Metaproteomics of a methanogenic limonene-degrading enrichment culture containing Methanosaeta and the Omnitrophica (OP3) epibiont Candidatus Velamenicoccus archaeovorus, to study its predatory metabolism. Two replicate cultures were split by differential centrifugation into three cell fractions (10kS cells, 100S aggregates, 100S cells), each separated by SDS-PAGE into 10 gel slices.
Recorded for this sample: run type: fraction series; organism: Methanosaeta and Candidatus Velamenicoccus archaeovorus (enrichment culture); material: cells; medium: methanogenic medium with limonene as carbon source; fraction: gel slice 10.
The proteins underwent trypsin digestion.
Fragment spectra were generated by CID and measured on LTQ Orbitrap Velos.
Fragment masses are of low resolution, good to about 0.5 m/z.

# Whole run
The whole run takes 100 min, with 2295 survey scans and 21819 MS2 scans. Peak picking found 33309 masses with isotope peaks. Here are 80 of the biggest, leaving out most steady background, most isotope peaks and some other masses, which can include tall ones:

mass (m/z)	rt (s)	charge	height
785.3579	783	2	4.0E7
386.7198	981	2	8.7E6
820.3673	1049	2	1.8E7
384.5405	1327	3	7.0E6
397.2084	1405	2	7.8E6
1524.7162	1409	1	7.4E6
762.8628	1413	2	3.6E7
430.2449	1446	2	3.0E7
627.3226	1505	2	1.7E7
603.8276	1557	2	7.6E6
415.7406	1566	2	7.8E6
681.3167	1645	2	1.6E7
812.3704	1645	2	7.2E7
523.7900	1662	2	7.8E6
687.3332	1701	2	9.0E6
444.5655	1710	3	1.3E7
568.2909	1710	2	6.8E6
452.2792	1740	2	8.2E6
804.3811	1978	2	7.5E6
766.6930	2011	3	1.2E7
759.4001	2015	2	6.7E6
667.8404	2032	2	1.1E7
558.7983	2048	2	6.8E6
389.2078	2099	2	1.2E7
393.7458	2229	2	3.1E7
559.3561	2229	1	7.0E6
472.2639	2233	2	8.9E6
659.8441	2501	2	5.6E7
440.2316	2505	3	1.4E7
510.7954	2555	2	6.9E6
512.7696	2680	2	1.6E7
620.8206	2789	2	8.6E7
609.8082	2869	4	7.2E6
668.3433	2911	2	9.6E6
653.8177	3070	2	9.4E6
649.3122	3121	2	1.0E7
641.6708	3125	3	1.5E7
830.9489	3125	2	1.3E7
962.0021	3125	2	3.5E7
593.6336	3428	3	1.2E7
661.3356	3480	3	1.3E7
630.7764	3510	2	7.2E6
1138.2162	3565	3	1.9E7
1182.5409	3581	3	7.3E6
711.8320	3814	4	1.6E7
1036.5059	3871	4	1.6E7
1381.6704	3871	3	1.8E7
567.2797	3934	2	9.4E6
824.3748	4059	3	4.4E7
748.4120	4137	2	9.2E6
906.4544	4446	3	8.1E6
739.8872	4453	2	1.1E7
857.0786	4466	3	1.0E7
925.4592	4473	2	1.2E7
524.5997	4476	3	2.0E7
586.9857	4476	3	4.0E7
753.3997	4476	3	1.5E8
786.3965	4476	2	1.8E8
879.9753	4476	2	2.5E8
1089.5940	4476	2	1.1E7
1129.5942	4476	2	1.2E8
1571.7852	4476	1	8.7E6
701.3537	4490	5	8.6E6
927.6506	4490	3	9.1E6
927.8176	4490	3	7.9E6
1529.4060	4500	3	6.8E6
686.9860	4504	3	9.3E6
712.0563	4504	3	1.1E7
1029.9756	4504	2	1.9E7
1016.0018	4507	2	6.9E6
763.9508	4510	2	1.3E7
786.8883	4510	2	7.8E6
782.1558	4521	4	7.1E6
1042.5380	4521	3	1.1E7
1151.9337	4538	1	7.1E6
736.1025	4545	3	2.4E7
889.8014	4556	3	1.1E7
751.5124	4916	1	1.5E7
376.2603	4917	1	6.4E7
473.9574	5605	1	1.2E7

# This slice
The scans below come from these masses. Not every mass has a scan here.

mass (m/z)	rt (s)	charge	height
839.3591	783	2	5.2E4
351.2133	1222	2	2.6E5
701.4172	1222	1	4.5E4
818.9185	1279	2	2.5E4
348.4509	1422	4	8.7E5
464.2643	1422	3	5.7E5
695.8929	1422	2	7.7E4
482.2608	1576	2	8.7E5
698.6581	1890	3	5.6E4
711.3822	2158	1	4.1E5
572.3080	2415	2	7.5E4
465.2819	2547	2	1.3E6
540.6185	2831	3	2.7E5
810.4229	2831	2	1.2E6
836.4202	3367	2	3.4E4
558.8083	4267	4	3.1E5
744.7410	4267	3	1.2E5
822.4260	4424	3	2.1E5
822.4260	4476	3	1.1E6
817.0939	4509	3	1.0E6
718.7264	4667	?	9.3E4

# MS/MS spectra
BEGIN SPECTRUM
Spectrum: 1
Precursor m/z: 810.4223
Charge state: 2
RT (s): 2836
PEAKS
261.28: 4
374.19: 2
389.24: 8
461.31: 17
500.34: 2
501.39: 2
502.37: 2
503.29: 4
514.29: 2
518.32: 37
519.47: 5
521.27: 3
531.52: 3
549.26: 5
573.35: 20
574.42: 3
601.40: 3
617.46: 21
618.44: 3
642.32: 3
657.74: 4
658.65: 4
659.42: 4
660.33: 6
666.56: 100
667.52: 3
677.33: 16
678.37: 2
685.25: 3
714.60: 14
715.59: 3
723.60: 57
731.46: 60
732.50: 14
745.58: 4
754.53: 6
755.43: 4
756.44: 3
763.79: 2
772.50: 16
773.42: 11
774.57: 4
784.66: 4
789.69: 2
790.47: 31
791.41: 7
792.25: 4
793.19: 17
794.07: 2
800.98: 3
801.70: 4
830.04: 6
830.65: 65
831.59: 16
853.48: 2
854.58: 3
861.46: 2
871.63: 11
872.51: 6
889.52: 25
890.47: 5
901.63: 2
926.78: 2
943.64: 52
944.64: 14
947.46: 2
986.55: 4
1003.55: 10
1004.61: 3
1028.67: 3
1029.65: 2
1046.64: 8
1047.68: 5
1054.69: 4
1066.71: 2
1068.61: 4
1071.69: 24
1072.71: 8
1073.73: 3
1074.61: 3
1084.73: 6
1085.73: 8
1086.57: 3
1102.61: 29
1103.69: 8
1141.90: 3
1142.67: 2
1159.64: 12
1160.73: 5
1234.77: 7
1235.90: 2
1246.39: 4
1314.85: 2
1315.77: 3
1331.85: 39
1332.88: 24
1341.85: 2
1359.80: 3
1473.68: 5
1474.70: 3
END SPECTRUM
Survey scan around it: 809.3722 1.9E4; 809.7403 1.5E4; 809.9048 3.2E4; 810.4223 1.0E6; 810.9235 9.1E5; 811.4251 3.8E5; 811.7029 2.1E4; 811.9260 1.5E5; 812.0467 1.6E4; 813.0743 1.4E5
Match: SSNPYQIVNVGSLNK, probability 0.99
Marked peaks: y4 461.31 | y5 518.32 | y6 617.46 | y7 731.46 | y8 830.65 | y9 943.64 | y10 1071.69 | y11 1234.77 | y12 1331.85 | y12++ 666.56 | y13++ 723.60 | b5 549.26 | b6 677.33 | b7 790.47 | b8 889.52 | b9 1003.55 | b10 1102.61 | b11 1159.64 | b13 1359.80 | y5-H2O 500.34 | y10-NH3 1054.69 | y12-NH3 1314.85 | y13-H2O++ 714.60 | b6-NH3 660.33 | b7-H2O 772.50 | b8-H2O 871.63 | b9-NH3 986.55 | b10-NH3 1085.73 | a5 521.27 | a8 861.46 | a10 1074.61 | y5 M+1 519.47 | y6 M+1 618.44 | b6 M+1 678.37 | y7 M+1 732.50 | b7 M+1 791.41 | y8 M+1 831.59 | b8 M+1 890.47 | y9 M+1 944.64 | b9 M+1 1004.61 | y10 M+1 1072.71 | b10-NH3 M+1 1086.57 | b10 M+1 1103.69 | b11 M+1 1160.73 | y11 M+1 1235.90 | y12 M+1 1332.88

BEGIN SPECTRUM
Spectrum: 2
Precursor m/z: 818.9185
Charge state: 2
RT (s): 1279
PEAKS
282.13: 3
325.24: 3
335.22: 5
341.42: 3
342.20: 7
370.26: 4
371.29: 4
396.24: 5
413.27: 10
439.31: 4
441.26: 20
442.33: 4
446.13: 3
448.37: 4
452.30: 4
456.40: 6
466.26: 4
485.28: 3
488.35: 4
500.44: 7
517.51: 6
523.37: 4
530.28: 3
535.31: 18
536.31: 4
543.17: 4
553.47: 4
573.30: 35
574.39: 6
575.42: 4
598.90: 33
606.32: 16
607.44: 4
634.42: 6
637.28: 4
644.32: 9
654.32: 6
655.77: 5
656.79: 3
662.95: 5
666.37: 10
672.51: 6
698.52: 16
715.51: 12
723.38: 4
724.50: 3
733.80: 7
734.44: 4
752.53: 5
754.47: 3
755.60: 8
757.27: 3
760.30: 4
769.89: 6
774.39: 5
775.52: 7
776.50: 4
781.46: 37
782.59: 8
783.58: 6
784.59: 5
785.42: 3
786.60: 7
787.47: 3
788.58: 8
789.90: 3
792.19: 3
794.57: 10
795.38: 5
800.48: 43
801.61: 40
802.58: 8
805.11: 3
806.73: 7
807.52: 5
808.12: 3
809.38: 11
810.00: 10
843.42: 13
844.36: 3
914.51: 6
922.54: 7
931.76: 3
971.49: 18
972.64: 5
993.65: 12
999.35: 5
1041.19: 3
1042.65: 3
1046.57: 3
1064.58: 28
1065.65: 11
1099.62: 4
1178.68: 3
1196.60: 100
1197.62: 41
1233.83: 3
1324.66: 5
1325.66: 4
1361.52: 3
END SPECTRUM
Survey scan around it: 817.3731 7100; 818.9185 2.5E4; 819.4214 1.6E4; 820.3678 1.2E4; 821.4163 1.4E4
Match: AVAAGAPGAGAGAAAPAEEK, probability 0.99
Marked peaks: y5 573.30 | y6 644.32 | y7 715.51 | y9 843.42 | y10 914.51 | y11 971.49 | y13 1099.62 | y14 1196.60 | y14++ 598.90 | y16 1324.66 | y17++ 698.52 | b5 370.26 | b6 441.26 | b9 666.37 | b10 723.38 | b11 794.57 | b13 922.54 | b14 993.65 | b15 1064.58 | y14-H2O 1178.68 | b15-H2O 1046.57 | a5 342.20 | a6 413.27 | parent-H2O++ 810.00 | b6 M+1 442.33 | y5 M+1 574.39 | b11 M+1 795.38 | y9 M+1 844.36 | y11 M+1 972.64 | b15 M+1 1065.65 | y14 M+1 1197.62 | y16 M+1 1325.66

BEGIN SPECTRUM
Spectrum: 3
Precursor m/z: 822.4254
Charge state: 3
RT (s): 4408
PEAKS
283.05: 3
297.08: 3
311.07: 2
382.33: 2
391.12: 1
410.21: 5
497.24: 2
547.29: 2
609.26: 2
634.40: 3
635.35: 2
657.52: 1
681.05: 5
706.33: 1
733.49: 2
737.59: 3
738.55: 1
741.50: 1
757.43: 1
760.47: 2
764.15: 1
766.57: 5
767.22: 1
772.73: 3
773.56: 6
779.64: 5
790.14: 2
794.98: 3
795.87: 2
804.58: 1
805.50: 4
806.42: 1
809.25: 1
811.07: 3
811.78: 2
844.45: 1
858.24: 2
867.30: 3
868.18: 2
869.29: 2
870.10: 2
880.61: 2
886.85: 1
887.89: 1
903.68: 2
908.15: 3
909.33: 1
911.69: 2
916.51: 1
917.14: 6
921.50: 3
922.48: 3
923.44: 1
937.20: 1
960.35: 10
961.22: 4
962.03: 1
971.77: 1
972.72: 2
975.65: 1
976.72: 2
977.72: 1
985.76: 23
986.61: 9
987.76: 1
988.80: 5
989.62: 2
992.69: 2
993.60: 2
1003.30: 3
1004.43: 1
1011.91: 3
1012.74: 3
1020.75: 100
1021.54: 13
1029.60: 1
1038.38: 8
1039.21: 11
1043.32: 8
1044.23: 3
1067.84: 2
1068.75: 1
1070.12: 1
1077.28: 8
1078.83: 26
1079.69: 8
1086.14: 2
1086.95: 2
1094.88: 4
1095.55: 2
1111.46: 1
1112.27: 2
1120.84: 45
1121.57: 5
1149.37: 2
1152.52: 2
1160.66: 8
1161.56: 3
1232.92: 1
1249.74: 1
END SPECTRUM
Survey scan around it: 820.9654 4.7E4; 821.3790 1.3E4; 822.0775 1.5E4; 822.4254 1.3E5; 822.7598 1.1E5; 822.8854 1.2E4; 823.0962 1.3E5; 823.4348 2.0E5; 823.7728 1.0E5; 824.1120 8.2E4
Match: DSKIPETM[+15.9949]NAISGLATSVSGVLMK, probability 0.90
Marked peaks: y5 547.29 | y6 634.40 | y7 733.49 | y9 921.50 | y10 992.69 | b13++ 681.05 | b14++ 737.59 | b19++ 960.35 | b21++ 1038.38 | y10 M+1 993.60

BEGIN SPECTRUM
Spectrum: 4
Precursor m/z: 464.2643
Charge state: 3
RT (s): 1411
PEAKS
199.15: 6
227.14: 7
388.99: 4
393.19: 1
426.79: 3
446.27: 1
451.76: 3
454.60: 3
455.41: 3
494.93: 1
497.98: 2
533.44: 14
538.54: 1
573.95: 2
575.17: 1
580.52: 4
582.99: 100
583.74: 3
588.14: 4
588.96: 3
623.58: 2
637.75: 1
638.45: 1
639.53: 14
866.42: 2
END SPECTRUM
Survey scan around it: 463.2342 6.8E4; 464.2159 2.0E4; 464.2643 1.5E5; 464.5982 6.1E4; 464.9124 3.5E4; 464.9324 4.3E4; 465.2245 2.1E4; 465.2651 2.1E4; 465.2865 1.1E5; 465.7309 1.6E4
Match: IIVAKPGLDGHDR, probability 0.99
Marked peaks: y8 866.42 | y9++ 497.98 | y10++ 533.44 | y11++ 582.99 | y11+++ 388.99 | y12++ 639.53 | y12+++ 426.79 | b2 227.14 | b9++ 454.60 | y11-H2O++ 573.95

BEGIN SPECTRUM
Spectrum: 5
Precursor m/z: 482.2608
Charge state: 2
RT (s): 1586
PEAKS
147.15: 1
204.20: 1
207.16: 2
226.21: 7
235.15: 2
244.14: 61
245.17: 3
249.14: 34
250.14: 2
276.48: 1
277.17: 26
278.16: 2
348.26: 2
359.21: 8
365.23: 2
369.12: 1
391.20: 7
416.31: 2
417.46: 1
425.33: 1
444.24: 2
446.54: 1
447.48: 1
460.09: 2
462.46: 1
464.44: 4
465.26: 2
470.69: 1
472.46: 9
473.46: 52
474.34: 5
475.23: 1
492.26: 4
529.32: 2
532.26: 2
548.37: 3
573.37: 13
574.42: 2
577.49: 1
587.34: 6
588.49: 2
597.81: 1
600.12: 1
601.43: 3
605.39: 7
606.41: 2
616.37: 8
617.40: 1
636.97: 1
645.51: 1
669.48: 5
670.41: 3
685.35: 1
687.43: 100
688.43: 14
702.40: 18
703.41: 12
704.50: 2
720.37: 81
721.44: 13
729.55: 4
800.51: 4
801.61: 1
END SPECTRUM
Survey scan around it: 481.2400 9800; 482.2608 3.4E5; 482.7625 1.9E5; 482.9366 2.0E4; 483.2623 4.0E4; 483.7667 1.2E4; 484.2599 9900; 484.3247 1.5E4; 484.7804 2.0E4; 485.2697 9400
Match: YLNTIDPK, probability 0.99
Marked peaks: y2 244.14 | y3 359.21 | y4 472.46 | y5 573.37 | y6 687.43 | y7 800.51 | b2 277.17 | b3 391.20 | b4 492.26 | b5 605.39 | b6 720.37 | y2-H2O 226.21 | y6-H2O 669.48 | b5-H2O 587.34 | b6-H2O 702.40 | a2 249.14 | parent-H2O++ 473.46 | y5 M+1 574.42 | b5-H2O M+1 588.49 | b5 M+1 606.41 | y6 M+1 688.43 | b6 M+1 721.44 | y7 M+1 801.61

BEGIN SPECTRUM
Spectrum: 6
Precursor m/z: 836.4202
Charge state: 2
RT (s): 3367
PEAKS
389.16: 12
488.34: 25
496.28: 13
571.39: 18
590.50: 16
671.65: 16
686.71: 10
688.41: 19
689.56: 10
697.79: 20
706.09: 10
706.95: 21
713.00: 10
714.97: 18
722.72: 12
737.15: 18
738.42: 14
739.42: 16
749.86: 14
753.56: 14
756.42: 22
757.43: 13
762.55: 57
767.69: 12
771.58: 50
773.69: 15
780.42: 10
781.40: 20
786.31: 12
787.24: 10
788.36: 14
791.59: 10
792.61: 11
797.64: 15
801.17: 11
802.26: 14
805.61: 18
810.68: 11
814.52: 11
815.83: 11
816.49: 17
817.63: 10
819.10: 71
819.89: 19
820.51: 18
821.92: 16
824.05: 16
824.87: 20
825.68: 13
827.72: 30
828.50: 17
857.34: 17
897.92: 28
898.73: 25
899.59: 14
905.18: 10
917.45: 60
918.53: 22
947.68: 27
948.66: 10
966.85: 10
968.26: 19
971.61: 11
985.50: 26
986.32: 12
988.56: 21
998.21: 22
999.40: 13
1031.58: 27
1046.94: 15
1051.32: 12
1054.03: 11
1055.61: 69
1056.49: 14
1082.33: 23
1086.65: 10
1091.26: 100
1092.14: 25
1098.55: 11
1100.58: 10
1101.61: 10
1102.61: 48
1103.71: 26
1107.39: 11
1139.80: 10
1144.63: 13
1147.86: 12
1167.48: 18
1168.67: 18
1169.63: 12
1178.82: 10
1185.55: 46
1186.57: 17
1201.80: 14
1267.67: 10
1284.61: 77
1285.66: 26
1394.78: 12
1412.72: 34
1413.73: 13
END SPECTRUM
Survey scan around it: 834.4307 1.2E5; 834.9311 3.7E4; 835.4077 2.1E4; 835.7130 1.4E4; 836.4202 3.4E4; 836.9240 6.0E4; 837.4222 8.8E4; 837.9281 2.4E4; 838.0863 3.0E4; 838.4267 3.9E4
Match: none found

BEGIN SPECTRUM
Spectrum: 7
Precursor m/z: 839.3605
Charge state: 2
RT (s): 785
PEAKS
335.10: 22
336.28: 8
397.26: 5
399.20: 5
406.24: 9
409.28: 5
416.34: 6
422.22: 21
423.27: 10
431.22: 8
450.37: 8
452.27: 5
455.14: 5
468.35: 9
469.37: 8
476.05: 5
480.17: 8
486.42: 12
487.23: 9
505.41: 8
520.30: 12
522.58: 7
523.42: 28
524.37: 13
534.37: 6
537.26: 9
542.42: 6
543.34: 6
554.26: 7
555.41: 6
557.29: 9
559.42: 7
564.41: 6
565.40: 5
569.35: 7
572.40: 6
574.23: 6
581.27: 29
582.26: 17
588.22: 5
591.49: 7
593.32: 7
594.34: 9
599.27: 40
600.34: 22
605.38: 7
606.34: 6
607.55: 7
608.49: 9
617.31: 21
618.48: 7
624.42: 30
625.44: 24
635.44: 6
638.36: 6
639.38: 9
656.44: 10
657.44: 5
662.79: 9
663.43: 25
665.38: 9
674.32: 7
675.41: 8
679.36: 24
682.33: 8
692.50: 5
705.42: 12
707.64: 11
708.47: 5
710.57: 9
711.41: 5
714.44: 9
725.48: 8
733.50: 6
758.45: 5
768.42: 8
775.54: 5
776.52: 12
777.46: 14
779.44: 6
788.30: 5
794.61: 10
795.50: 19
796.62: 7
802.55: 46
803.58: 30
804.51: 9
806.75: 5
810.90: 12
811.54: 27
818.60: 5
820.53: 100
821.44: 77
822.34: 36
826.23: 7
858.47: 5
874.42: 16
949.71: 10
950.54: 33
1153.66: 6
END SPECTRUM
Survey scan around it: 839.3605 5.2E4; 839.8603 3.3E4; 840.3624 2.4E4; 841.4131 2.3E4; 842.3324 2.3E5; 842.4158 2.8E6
Match: unknown

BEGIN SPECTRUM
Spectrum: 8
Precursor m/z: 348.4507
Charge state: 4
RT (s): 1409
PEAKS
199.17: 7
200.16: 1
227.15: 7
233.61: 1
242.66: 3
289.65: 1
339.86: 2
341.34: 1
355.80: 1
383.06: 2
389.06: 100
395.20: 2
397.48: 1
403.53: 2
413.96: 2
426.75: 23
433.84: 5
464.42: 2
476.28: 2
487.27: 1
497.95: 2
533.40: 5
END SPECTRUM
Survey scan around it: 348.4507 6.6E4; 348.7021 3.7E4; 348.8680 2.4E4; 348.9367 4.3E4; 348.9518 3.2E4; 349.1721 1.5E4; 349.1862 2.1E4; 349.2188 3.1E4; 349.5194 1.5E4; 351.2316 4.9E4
The same neutral mass as scan 4, at another charge and at about the same time. Shared peaks include scan 4's b2, y10++ and y11+++.
Match: IIVAKPGLDGHDR, probability 0.99
Marked peaks: y4++ 242.66 | y8++ 433.84 | y10++ 533.40 | y11+++ 389.06 | b2 227.15 | y12+++ or y3 426.75

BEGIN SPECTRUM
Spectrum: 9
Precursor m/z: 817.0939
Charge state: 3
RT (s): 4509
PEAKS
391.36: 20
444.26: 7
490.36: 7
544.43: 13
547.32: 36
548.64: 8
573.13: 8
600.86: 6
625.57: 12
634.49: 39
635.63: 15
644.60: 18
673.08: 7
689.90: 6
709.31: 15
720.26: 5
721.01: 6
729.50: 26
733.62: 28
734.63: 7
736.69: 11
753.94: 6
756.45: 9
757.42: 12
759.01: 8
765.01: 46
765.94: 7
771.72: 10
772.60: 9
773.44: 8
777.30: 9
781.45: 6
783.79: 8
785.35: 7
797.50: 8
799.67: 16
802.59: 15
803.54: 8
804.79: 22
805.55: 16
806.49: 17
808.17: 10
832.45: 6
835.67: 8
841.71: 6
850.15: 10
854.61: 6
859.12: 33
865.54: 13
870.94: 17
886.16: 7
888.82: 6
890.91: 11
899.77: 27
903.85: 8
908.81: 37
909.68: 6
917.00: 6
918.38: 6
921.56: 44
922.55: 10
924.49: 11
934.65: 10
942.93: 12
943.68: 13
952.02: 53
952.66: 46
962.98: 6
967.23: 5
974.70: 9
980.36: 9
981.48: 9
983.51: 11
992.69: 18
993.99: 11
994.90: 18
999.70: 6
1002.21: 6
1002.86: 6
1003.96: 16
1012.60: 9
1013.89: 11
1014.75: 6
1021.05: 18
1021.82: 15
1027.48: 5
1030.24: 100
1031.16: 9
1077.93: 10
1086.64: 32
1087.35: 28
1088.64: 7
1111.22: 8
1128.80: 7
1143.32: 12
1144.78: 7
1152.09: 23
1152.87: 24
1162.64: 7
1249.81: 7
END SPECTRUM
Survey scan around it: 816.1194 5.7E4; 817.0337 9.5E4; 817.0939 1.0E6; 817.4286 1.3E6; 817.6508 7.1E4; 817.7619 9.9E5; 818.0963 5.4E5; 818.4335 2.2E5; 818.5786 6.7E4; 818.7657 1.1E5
Against scan 3, this peptide measures about 15.99 Da lighter. The peaks in common include that scan's y5, y6, y7, y9 and y10. Moved by the same mass, divided by the ion's charge: that scan's b14++ to 729.50, b19++ to 952.02, b21++ to 1030.24.
Match: DSKIPETMNAISGLATSVSGVLMK, probability 0.99
Marked peaks: y3 391.36 | y4 490.36 | y5 547.32 | y6 634.49 | y7 733.62 | y9 921.56 | y10 992.69 | y12 1162.64 | y13 1249.81 | y13++ 625.57 | y18++ 890.91 | y20++ 1003.96 | b4 444.26 | b12++ 644.60 | b14++ 729.50 | b15++ 765.01 | b17++ 859.12 | b18++ 908.81 | b19++ 952.02 | b21++ 1030.24 | b22++ 1086.64 | b23++ 1152.09 | y8-H2O 802.59 | y10-H2O 974.70 | b17-H2O++ 850.15 | b18-H2O++ 899.77 | b23-H2O++ 1143.32 | y6 M+1 635.63 | y7 M+1 734.63 | y9 M+1 922.55

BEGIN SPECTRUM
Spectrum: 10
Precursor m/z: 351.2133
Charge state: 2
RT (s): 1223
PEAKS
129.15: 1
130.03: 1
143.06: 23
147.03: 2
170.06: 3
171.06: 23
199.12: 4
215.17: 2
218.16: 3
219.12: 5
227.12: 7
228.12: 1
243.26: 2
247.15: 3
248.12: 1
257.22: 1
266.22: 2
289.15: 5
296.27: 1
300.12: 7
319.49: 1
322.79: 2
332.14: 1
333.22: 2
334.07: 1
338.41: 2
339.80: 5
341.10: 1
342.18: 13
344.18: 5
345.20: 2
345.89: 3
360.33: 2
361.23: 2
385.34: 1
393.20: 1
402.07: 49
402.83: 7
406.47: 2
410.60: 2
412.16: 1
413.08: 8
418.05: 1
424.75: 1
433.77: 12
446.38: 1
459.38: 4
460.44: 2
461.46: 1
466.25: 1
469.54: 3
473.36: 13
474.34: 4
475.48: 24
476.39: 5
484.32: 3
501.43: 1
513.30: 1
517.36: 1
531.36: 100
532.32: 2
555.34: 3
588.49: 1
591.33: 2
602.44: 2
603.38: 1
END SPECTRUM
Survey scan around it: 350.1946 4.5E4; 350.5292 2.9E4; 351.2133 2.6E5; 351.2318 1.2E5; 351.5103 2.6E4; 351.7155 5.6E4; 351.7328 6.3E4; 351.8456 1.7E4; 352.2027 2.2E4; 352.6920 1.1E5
Match: GLEIAAK, probability 0.90
Marked peaks: y1 147.03 | y2 218.16 | y3 289.15 | y4 402.07 | y5 531.36 | b2 171.06 | b3 300.12 | b4 413.08 | b5 484.32 | b6 555.34 | a2 143.06 | parent-H2O++ 342.18 | y5 M+1 532.32

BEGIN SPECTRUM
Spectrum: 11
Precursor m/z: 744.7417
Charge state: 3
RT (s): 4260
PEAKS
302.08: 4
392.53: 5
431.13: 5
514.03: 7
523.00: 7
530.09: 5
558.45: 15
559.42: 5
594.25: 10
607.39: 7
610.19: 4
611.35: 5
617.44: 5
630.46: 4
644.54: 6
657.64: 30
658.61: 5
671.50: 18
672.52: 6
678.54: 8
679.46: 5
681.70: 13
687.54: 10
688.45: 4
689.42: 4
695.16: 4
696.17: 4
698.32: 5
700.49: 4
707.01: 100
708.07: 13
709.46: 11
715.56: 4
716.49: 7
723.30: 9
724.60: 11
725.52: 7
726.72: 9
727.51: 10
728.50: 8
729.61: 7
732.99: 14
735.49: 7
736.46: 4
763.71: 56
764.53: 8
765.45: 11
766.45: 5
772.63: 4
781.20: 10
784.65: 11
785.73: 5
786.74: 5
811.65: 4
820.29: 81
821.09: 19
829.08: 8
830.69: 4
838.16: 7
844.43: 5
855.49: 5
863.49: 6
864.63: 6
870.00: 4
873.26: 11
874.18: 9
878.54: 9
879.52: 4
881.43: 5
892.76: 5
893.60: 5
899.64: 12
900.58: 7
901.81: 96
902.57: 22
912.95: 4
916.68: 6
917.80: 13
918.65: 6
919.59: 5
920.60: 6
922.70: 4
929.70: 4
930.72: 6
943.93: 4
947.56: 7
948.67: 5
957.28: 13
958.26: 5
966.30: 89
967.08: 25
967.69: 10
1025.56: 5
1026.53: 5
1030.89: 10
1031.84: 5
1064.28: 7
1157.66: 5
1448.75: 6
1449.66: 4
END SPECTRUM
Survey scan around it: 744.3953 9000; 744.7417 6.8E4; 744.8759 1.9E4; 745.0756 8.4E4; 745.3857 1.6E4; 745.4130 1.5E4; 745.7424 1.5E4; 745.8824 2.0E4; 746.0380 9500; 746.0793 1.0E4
Match: DGEEYLIVREEDILAIVKK, probability 0.99
Marked peaks: y5 558.45 | y6 671.50 | y7 784.65 | y8 899.64 | y10 1157.66 | y11++ 657.64 | y12++ 707.01 | y13++ 763.71 | y15++ 901.81 | y16++ 966.30 | y17++ 1030.89 | y17+++ 687.54 | b3 302.08 | b4 431.13 | b5 594.25 | b12 1448.75 | y16-H2O++ 957.28 | b14-H2O++ 829.08 | y14++ or b7 820.29 | y5 M+1 559.42 | y6 M+1 672.52 | y7 M+1 785.73 | y8 M+1 900.58 | b12 M+1 1449.66

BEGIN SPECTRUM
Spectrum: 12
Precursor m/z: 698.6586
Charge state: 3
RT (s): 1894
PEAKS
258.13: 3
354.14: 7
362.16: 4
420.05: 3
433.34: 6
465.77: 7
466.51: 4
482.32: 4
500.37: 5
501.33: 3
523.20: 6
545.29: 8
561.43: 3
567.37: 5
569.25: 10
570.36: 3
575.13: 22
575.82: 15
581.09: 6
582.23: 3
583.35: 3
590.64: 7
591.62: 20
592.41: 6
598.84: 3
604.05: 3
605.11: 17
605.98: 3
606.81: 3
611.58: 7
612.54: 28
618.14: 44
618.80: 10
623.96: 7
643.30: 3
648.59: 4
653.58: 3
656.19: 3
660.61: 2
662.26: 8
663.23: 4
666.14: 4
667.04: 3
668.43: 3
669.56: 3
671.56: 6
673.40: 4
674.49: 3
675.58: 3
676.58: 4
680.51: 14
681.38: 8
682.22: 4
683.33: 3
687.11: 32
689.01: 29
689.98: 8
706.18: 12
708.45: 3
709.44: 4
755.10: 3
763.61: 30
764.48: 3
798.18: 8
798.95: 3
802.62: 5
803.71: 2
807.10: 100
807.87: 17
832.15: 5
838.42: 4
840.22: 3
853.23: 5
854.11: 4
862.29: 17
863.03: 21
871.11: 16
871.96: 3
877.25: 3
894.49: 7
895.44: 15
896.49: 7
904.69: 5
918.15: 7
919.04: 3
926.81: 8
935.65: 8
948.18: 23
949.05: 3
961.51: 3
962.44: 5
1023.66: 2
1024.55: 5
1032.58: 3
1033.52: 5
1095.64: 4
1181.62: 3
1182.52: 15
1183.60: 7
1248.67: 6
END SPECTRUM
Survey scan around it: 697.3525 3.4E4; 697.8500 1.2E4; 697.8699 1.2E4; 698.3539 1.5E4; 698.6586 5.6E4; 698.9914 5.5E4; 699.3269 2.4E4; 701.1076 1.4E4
Match: [-17.0265]-QIEQSDSDYDKEKLQER, probability 0.99
Marked peaks: y4 545.29 | y5 673.40 | y9++ 605.11 | y11++ 706.18 | y12++ 763.61 | y13++ 807.10 | y14++ 871.11 | b3 354.14 | b4 482.32 | b5 569.25 | y15-H2O+++ 618.14 | y13-H2O++ or y13-NH3++ 798.18 | b5 M+1 570.36

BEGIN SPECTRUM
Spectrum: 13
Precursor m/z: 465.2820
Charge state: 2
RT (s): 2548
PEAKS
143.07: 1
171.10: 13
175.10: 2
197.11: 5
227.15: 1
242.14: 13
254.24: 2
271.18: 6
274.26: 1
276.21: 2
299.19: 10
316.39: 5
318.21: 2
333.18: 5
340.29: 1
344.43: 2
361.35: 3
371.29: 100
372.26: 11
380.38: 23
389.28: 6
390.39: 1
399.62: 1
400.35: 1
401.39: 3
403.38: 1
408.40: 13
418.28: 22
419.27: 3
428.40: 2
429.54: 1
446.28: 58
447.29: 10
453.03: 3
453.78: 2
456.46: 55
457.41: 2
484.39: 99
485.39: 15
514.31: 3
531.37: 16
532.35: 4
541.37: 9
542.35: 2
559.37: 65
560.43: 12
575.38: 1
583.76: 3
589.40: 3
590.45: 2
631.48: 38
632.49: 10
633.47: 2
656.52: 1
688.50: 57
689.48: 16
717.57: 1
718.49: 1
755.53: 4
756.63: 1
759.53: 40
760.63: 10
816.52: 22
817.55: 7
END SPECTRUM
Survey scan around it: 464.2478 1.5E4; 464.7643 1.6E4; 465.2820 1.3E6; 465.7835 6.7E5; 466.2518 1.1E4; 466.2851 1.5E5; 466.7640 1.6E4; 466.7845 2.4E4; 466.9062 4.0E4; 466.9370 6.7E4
Match: LGAGFIPVR, probability 0.99
Marked peaks: y2 274.26 | y3 371.29 | y4 484.39 | y5 631.48 | y5++ 316.39 | y6 688.50 | y7 759.53 | y7++ 380.38 | y8 816.52 | b2 171.10 | b3 242.14 | b4 299.19 | b5 446.28 | b6 559.37 | b8 755.53 | b6-H2O 541.37 | a4 271.18 | a5 418.28 | a6 531.37 | parent-H2O++ 456.46 | y3 M+1 372.26 | b5 M+1 447.29 | y4 M+1 485.39 | b6 M+1 560.43 | y5 M+1 632.49 | y6 M+1 689.48 | b8 M+1 756.63 | y7 M+1 760.63 | y8 M+1 817.55

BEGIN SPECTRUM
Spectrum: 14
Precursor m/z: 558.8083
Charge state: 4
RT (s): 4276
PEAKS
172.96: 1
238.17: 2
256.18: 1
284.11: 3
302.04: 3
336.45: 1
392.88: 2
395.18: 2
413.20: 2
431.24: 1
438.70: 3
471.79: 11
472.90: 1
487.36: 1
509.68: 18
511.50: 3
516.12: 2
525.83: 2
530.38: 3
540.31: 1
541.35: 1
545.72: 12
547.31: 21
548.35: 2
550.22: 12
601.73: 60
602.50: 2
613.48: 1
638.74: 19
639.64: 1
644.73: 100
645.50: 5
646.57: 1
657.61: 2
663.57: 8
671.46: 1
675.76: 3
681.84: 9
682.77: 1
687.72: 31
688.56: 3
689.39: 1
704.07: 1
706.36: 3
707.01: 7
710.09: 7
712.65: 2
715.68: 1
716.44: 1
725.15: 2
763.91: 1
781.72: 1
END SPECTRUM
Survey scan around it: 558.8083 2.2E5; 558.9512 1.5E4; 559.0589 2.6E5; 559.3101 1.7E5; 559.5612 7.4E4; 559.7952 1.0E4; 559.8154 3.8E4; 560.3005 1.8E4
Same neutral mass as scan 11, at another charge and at about the same time. The peaks in common include scan 11's b3, y12++ and y17+++.
Match: DGEEYLIVREEDILAIVKK, probability 0.99
Marked peaks: y11+++ 438.70 | y12++ 707.01 | y12+++ 471.79 | y13+++ 509.68 | y14+++ 547.31 | y15+++ 601.73 | y16+++ 644.73 | y17+++ 687.72 | b3 302.04 | b3-H2O 284.11 | y16-H2O+++ or y16-NH3+++ 638.74

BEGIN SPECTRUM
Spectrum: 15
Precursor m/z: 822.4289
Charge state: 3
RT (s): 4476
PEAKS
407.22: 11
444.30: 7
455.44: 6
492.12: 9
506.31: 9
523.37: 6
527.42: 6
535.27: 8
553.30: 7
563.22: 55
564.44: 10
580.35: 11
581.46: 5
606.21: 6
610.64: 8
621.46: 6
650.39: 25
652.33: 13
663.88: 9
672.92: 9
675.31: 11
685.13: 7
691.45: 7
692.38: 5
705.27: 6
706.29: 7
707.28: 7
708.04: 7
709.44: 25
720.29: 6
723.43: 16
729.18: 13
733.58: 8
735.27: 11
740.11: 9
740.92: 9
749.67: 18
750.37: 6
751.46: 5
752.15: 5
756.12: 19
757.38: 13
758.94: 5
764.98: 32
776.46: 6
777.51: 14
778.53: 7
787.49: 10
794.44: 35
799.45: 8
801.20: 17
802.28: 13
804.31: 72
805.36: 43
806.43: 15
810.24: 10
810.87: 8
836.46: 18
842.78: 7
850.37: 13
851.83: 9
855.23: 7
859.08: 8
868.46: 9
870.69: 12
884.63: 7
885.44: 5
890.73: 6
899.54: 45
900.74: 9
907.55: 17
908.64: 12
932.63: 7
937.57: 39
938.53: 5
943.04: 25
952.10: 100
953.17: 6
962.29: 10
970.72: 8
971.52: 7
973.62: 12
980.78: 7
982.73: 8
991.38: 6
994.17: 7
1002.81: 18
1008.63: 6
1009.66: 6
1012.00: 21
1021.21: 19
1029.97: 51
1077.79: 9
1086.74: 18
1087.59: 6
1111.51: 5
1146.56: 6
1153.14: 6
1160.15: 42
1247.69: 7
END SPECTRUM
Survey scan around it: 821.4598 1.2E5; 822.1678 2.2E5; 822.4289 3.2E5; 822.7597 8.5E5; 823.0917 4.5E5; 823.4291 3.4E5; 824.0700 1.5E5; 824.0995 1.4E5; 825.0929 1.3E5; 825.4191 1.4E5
Against scan 9, this peptide measures about 16.01 Da heavier. Recurring here: scan 9's b4, b15++, b17++, b19++, b21++ and b22++. Shifted by that mass, divided by the ion's charge: scan 9's b23++ to 1160.15, y3 to 407.22, y4 to 506.31, y5 to 563.22, y6 to 650.39.
Match: DSKIPETMNAISGLATSVSGVLM[+15.9949]K, probability 0.99
Marked peaks: y3 407.22 | y4 506.31 | y5 563.22 | y6 650.39 | y8 836.46 | y9 937.57 | y10 1008.63 | y20++ 1012.00 | b4 444.30 | b13++ 672.92 | b15++ 764.98 | b17++ 859.08 | b19++ 952.10 | b21++ 1029.97 | b22++ 1086.74 | b23++ 1160.15 | y13-H2O 1247.69 | b5-H2O 523.37 | b6-H2O 652.33 | b13-H2O++ 663.88 | b15-H2O++ 756.12 | b18-H2O++ 899.54 | b19-H2O++ 943.04 | b21-H2O++ 1021.21 | b22-H2O++ 1077.79 | y9 M+1 938.53

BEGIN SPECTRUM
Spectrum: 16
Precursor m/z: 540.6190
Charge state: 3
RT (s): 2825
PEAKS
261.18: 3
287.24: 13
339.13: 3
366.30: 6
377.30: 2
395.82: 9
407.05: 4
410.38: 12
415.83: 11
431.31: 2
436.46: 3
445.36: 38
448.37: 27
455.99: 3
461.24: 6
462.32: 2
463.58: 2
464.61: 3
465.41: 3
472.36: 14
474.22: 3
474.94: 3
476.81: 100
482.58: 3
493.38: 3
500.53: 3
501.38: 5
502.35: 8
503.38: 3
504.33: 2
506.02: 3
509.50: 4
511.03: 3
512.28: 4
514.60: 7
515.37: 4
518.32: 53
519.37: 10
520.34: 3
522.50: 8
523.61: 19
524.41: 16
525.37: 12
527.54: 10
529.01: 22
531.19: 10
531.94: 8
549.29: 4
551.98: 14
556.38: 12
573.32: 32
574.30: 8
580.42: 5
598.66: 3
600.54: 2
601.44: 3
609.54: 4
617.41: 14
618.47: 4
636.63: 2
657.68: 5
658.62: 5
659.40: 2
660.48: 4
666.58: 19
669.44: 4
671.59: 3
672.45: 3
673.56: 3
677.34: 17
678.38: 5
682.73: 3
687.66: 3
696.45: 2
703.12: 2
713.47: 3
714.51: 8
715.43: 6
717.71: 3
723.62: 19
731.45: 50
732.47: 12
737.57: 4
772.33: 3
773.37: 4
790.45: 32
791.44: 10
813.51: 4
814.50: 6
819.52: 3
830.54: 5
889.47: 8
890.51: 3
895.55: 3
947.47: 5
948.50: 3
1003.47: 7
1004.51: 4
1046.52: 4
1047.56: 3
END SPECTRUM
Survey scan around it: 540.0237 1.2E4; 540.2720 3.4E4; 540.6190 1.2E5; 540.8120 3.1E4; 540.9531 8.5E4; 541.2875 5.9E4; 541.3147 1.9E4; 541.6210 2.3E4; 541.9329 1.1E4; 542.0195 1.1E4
The same neutral mass as scan 1, at another charge and at about the same time. The peaks in common include that scan's b9, y4, y5, y6, y7, y8, y12++ and y13++.
Match: SSNPYQIVNVGSLNK, probability 0.99
Marked peaks: y4 461.24 | y5 518.32 | y6 617.41 | y7 731.45 | y8 830.54 | y8++ 415.83 | y9++ 472.36 | y12++ 666.58 | y13++ 723.62 | b5 549.29 | b6 677.34 | b7 790.45 | b7++ 395.82 | b8 889.47 | b8++ 445.36 | b9 1003.47 | b9++ 502.35 | b10++ 551.98 | y10-H2O++ 527.54 | b5-H2O 531.19 | y13-H2O++ or y7-NH3 714.51 | y4 M+1 462.32 | y5 M+1 519.37 | y6 M+1 618.47 | b6 M+1 678.38 | y7 M+1 732.47 | b7 M+1 791.44 | b8 M+1 890.51 | b9 M+1 1004.51

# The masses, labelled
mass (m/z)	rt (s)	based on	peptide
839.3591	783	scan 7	unlabelled
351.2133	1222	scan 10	GLEIAAK
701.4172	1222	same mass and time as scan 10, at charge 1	GLEIAAK
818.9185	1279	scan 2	AVAAGAPGAGAGAAAPAEEK
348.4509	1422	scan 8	IIVAKPGLDGHDR
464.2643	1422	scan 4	IIVAKPGLDGHDR
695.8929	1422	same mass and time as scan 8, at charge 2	IIVAKPGLDGHDR
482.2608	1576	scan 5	YLNTIDPK
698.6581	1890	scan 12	[-17.0265]-QIEQSDSDYDKEKLQER
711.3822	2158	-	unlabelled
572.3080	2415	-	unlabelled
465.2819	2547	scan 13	LGAGFIPVR
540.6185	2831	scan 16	SSNPYQIVNVGSLNK
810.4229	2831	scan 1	SSNPYQIVNVGSLNK
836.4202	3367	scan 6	unlabelled
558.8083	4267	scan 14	DGEEYLIVREEDILAIVKK
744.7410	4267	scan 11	DGEEYLIVREEDILAIVKK
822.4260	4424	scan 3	DSKIPETM[+15.9949]NAISGLATSVSGVLMK
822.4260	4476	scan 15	DSKIPETMNAISGLATSVSGVLM[+15.9949]K
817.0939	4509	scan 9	DSKIPETMNAISGLATSVSGVLMK
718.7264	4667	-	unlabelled